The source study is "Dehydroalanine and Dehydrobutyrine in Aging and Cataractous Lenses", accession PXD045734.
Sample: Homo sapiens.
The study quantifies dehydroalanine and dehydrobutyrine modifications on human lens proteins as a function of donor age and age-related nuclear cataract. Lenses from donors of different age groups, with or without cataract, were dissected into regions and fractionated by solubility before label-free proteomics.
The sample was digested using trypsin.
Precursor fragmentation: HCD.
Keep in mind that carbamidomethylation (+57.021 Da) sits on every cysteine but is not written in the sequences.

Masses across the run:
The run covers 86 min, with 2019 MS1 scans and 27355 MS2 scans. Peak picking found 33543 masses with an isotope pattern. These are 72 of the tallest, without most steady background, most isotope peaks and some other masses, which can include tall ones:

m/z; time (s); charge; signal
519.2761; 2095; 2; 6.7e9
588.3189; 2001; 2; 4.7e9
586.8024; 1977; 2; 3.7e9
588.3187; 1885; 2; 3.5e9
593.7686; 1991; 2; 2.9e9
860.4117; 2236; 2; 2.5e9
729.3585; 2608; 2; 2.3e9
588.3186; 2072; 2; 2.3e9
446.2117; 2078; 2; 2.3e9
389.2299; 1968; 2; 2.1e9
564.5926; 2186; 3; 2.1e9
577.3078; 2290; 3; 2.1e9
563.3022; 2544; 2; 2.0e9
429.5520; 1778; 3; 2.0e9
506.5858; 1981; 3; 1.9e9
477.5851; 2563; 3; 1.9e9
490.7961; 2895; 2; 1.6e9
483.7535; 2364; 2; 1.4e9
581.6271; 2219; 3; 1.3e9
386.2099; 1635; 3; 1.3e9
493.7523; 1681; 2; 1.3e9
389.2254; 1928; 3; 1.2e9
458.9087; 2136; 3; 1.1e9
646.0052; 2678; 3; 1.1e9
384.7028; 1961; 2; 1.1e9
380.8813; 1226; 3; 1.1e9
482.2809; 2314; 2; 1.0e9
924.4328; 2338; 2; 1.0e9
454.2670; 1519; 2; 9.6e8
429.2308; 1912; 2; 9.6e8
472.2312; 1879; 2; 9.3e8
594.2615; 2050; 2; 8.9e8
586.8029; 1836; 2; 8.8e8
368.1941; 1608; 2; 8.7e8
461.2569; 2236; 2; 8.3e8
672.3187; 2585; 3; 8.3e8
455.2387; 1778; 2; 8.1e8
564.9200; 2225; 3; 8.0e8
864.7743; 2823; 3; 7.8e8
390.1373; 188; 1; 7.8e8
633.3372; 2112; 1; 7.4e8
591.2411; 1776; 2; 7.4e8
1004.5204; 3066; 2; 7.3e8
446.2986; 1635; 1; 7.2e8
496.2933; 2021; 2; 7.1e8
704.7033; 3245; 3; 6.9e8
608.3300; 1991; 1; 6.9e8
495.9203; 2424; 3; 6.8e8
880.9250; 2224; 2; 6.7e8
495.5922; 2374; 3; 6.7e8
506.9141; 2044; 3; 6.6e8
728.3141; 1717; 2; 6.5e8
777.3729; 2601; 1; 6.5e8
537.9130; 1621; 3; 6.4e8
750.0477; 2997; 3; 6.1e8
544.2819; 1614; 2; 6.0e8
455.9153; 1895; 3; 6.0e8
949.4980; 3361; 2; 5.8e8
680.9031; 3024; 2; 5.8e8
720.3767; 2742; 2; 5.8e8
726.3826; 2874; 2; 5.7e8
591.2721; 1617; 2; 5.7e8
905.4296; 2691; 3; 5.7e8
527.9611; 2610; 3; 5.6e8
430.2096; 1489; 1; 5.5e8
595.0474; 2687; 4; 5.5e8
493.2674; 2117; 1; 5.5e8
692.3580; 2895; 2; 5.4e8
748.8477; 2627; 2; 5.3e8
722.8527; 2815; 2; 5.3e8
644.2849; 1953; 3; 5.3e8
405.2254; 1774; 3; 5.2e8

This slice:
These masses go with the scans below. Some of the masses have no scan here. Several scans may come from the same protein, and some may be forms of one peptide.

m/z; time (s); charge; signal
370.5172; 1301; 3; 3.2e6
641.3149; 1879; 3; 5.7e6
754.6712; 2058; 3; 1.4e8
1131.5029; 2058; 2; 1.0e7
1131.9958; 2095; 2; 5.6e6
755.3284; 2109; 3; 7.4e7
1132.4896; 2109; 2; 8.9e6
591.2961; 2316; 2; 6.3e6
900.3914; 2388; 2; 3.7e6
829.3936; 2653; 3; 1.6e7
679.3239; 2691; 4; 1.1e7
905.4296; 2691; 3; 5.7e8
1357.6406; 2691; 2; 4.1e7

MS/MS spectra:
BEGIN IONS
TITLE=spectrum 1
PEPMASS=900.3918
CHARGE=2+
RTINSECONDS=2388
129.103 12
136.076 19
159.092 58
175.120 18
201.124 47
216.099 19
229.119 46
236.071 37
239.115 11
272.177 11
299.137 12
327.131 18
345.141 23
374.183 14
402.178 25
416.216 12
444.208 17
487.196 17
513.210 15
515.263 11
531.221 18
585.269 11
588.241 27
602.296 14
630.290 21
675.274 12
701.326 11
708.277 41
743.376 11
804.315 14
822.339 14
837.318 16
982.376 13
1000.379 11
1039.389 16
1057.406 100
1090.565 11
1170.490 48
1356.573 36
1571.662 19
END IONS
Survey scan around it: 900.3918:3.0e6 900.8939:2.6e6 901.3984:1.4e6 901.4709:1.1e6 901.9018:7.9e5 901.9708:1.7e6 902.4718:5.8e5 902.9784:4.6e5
Best hit: VESGAWIGYEHTSFCG
Confidence: almost certain
Peak annotations: 1057.41 = y9+; 159.09 = imm. W; 1170.49 = y10+; 201.12 = a2+; 229.12 = b2+; 708.28 = y6+; 236.07 = y2+; 1356.57 = y11+; 402.18 = int. SGAW; 345.14 = int. ESGA; 630.29 = b6+; 136.08 = imm. Y; 216.10 = int. SGA; 1571.66 = y14+; 531.22 = int. YEHT; 487.20 = int. GYEH; 444.21 = b5+; 1039.39 = y9-H2O+; 837.32 = y7+; 602.30 = a6+; 982.38 = y8-H2O+; 416.22 = a5+; 1000.38 = y8+; 743.38 = b7+; 239.12 = int. HT

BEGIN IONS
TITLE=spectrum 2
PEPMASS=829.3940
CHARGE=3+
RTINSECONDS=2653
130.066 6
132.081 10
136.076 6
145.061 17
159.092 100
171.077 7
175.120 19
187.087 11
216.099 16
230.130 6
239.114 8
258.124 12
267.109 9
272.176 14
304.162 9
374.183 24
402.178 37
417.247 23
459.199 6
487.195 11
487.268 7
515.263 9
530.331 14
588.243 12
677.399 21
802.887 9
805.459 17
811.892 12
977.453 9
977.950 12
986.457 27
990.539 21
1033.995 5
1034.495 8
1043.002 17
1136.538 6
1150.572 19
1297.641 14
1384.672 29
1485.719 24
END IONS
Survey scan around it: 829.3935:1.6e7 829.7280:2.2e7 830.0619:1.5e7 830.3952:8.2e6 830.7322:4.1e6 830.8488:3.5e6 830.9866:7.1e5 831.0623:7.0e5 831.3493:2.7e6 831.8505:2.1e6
Best hit: SGAWIGYEHTSFCGQQFILER
Confidence: almost certain
Peak annotations: 159.09 = imm. W; 402.18 = b4+; 1384.67 = y11+; 986.46 = y16++; 374.18 = a4+; 1485.72 = y12+; 417.25 = y3+; 990.54 = y8+; 677.40 = y5+; 1150.57 = y9+; 175.12 = y1+; 805.46 = y6+; 145.06 = b2+; 1043.00 = y17++; 216.10 = b3+; 1297.64 = y10+; 530.33 = y4+; 977.95 = y16-NH3++; 811.89 = y13++; 258.12 = int. AW; 487.20 = int. GYEH; 977.45 = y16-H2O++; 267.11 = int. EH; 515.26 = b5+; 304.16 = y2+; 802.89 = y13-H2O++; 239.11 = int. HT; 1034.50 = y17-NH3++; 487.27 = a5+; 136.08 = imm. Y; 230.13 = int. AW-CO; 1034.00 = y17-H2O++

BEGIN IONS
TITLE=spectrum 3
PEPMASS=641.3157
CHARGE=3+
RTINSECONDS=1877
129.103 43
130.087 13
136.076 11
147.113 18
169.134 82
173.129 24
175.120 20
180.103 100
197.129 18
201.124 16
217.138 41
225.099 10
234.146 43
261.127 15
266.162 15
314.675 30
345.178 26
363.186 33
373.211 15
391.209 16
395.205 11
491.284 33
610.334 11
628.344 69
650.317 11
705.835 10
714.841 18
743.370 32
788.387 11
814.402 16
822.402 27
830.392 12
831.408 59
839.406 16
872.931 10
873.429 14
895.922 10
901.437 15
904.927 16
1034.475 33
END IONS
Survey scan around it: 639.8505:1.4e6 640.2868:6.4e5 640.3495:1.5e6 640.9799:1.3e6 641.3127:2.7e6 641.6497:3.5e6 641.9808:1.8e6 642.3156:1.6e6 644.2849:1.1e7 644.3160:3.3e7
Best hit: LM(ox)SFRPICSAN(deam)HKESK
Confidence: almost certain
Peak annotations: 628.34 = y5+; 831.41 = y14++; 129.10 = y1-H2O+; 234.15 = y2+; 363.19 = y3+; 491.28 = y4+; 743.37 = y6+; 314.68 = y5++; 822.40 = y14-H2O++; 345.18 = y3-H2O+; 147.11 = y1+; 197.13 = b2-CH4SO+; 814.40 = y7+; 904.93 = y15++; 391.21 = int. SFR; 266.16 = int. HK; 901.44 = y8+; 261.13 = b2+; 873.43 = y15-CH4SO++ isotope; 130.09 = y1-NH3+; 395.21 = int. HKE; 610.33 = y5-H2O+; 895.92 = y15-H2O++; 872.93 = y15-CH4SO++

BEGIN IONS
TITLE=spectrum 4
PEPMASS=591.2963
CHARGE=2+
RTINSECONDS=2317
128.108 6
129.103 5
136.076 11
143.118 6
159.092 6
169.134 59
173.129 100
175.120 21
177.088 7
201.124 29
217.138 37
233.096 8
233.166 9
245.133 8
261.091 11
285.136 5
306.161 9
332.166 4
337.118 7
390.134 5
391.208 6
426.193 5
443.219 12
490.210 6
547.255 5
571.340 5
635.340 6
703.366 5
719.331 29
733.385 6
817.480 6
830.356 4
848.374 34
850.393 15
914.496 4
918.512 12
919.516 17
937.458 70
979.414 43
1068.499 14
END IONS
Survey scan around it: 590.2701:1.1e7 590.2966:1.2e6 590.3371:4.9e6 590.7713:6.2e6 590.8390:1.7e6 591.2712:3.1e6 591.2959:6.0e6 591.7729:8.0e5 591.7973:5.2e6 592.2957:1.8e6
Best hit: LMSFRPICSA
Confidence: almost certain
Peak annotations: 937.46 = y8+; 217.14 = a2+; 1068.50 = y9+; 245.13 = b2+; 337.12 = y3+; 177.09 = y2+; 635.34 = b5+; 391.21 = int. SFR; 547.26 = y5+; 703.37 = y6+; 332.17 = b3+

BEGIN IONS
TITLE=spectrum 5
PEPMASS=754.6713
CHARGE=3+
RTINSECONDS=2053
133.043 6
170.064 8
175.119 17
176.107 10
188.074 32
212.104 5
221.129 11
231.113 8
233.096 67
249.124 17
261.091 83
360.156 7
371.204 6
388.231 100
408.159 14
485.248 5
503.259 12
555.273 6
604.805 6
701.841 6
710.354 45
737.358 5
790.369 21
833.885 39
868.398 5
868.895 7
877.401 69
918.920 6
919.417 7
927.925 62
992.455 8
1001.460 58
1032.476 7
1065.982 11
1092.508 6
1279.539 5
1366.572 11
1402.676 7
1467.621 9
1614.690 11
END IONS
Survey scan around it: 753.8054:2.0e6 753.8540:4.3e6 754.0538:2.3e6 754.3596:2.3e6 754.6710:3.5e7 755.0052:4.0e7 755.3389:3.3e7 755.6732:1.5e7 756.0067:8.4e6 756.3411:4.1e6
Best hit: MEFTSSCPNVSERSFDNVR
Confidence: almost certain
Peak annotations: 388.23 = y3+; 261.09 = b2+; 877.40 = y15++; 233.10 = a2+; 927.93 = y16++; 1001.46 = y17++; 710.35 = y12++; 833.89 = y14++; 790.37 = y13++; 175.12 = y1+; 249.12 = int. FT; 408.16 = b3+; 503.26 = y4+; 221.13 = int. FT-CO; 1065.98 = y18++; 231.11 = int. FT-H2O; 992.46 = y17-H2O++; 919.42 = y16-NH3++; 1402.68 = y12-NH3+; 868.90 = y15-NH3++; 1092.51 = y9-NH3+; 701.84 = y12-NH3++; 555.27 = y9++; 371.20 = y3-NH3+; 604.81 = y10++; 133.04 = imm. C(cam); 918.92 = y16-H2O++; 737.36 = y6+; 212.10 = int. PN; 485.25 = y4-H2O+; 868.40 = y15-H2O++

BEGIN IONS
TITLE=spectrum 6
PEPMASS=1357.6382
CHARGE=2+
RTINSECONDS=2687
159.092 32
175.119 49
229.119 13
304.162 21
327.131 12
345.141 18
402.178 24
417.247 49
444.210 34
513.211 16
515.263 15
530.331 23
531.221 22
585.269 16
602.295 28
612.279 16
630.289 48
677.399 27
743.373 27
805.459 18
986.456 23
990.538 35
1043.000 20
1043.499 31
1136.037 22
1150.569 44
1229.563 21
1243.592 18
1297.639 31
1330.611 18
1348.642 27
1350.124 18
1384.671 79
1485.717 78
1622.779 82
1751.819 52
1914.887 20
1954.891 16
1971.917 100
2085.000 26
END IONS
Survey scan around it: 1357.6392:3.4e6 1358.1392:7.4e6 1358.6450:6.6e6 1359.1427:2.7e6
Compared with scan 2, the neutral mass is about 228.10 Da heavier. Recurring here: that scan's y6+, y8+, y9+, y10+, y11+, y12+, y16++ and y17++. Shifted by that mass: that scan's b3+ to 444.21 (b5+ here), b4+ to 630.29 (b6+ here), b5+ to 743.37 (b7+ here).
Best hit: VESGAWIGYEHTSFCGQQFILER
Confidence: almost certain
Peak annotations: 1971.92 = y16+; 1622.78 = y13+; 1384.67 = y11+; 1485.72 = y12+; 1751.82 = y14+; 175.12 = y1+; 417.25 = y3+; 630.29 = b6+; 1150.57 = y9+; 990.54 = y8+; 444.21 = b5+; 159.09 = imm. W; 1043.50 = y17++ isotope; 1297.64 = y10+; 602.30 = a6+; 743.37 = b7+; 1348.64 = p-H2O++; 677.40 = y5+; 2085.00 = y17+; 402.18 = int. SGAW; 986.46 = y16++; 530.33 = y4+; 531.22 = int. YEHT; 1136.04 = y18++; 1229.56 = b11+; 304.16 = y2+; 1914.89 = y15+; 1043.00 = y17++; 1243.59 = y21++; 345.14 = int. ESGA; 805.46 = y6+; 1330.61 = b12+; 1954.89 = y16-NH3+; 612.28 = b6-H2O+; 229.12 = b2+

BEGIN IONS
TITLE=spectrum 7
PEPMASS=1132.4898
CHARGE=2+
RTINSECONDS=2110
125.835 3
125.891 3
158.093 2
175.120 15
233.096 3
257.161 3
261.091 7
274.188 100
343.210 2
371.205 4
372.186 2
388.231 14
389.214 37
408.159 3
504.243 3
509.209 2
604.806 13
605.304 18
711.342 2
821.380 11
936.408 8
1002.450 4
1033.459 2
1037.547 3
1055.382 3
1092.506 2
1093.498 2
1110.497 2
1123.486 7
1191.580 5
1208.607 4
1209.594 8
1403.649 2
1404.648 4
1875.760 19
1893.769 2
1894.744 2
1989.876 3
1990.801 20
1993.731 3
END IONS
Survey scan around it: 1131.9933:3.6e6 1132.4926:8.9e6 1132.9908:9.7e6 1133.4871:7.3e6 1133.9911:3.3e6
Compared with scan 5, this peptide measures about 1.97 Da heavier. Recurring here: scan 5's b2+, b3+ and y1+. Shifted by that mass, divided by the ion's charge: that scan's y12++ to 711.34, y17++ to 1002.45.
Best hit: MEFTSSCPN(deam)VSERSFDN(deam)VR
Confidence: almost certain
Peak annotations: 274.19 = y2+; 389.21 = y3+; 1990.80 = b17+; 1875.76 = b16+; 605.30 = y10++; 175.12 = y1+; 1209.59 = y10+; 1123.49 = p-H2O++; 261.09 = b2+; 1191.58 = y10-H2O+; 371.21 = y3-H2O+; 1404.65 = y12-NH3+; 1002.45 = y17++; 257.16 = y2-NH3+; 1055.38 = b9+; 408.16 = b3+; 233.10 = a2+; 504.24 = y4+; 711.34 = y12++; 1403.65 = y12-H2O+; 158.09 = y1-NH3+; 509.21 = b4+; 1093.50 = y9-NH3+; 1092.51 = y9-H2O+; 372.19 = y3-NH3+

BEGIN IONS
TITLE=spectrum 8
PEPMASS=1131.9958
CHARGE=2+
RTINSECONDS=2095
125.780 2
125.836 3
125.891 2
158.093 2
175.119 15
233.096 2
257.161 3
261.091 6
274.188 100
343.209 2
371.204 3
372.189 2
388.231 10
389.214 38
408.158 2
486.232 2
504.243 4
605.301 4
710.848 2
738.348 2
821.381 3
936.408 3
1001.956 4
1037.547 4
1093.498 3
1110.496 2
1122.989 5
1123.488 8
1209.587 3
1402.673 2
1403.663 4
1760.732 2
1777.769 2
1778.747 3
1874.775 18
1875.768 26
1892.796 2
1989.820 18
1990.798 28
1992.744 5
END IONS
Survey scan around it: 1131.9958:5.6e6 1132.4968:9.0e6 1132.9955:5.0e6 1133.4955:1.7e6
Compared with scan 7, this peptide measures about 0.99 Da lighter. Shared peaks include that scan's b2+, b3+, y1+, y2+, y3+, y4+, y10+ and y10++. Shifted by that mass, divided by the ion's charge: scan 7's b16+ to 1874.78, b17+ to 1989.82, y12++ to 710.85, y17++ to 1001.96.
Best hit: MEFTSSCPNVSERSFDN(deam)VR
Confidence: almost certain
Peak annotations: 274.19 = y2+; 389.21 = y3+; 1875.77 = b16+ isotope; 1874.78 = b16+; 1989.82 = b17+; 175.12 = y1+; 1123.49 = p-NH3++; 261.09 = b2+; 1122.99 = p-H2O++; 1403.66 = y12-NH3+; 504.24 = y4+; 605.30 = y10++; 1001.96 = y17++; 257.16 = y2-NH3+; 371.20 = y3-H2O+; 1093.50 = y9-NH3+; 1209.59 = y10+; 233.10 = a2+; 408.16 = b3+; 158.09 = y1-NH3+; 372.19 = y3-NH3+; 738.35 = y6+; 1402.67 = y12-H2O+; 486.23 = y4-H2O+; 710.85 = y12++

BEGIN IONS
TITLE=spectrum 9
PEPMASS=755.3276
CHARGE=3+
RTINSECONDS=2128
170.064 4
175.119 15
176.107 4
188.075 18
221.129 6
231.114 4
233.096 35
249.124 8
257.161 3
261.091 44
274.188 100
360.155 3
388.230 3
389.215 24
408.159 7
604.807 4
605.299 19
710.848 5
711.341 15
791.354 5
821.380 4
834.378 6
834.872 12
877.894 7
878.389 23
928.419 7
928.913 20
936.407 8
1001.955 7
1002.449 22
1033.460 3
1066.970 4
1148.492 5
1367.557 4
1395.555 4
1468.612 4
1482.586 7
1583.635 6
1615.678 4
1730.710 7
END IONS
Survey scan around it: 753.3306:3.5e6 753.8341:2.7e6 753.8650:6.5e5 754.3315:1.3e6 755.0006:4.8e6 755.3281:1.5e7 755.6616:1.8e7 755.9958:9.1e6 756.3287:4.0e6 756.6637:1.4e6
Same neutral mass as scan 7, at another charge and at about the same time. Shared peaks include scan 7's b2+, b3+, y1+, y2+, y3+, y10++, y12++ and y17++.
Best hit: MEFTSSCPN(deam)VSERSFDN(deam)VR
Confidence: almost certain
Peak annotations: 274.19 = y2+; 261.09 = b2+; 233.10 = a2+; 389.22 = y3+; 878.39 = y15++; 1002.45 = y17++; 928.91 = y16++; 605.30 = y10++; 711.34 = y12++; 175.12 = y1+; 834.87 = y14++; 249.12 = int. FT; 408.16 = b3+; 221.13 = int. FT-CO; 791.35 = y13++; 1066.97 = y18++; 231.11 = int. FT-H2O; 257.16 = y2-NH3+

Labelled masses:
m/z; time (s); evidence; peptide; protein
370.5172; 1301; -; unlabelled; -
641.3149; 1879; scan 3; LM(ox)SFRPICSAN(deam)HKESK; CRYBA1
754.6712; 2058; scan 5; MEFTSSCPNVSERSFDNVR; CRYBA1
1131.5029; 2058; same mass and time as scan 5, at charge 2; MEFTSSCPNVSERSFDNVR; CRYBA1
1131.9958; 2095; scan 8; MEFTSSCPNVSERSFDN(deam)VR; CRYBA1
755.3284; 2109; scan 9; MEFTSSCPN(deam)VSERSFDN(deam)VR; CRYBA1
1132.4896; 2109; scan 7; MEFTSSCPN(deam)VSERSFDN(deam)VR; CRYBA1
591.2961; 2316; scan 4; LMSFRPICSA; CRYBA1
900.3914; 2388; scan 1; VESGAWIGYEHTSFCG; CRYBA1
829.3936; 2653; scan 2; SGAWIGYEHTSFCGQQFILER; CRYBA1
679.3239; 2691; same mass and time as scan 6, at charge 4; VESGAWIGYEHTSFCGQQFILER; CRYBA1
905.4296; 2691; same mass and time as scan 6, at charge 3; VESGAWIGYEHTSFCGQQFILER; CRYBA1
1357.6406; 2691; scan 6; VESGAWIGYEHTSFCGQQFILER; CRYBA1

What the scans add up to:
- Scans 1, 2, 3, 4, 5, 6, 7, 8 and 9: 6 peptides of Beta-crystallin A3 (CRYBA1, P05813). These scans cover residues 46-64, 68-90 and 110-125 of its 215 residues.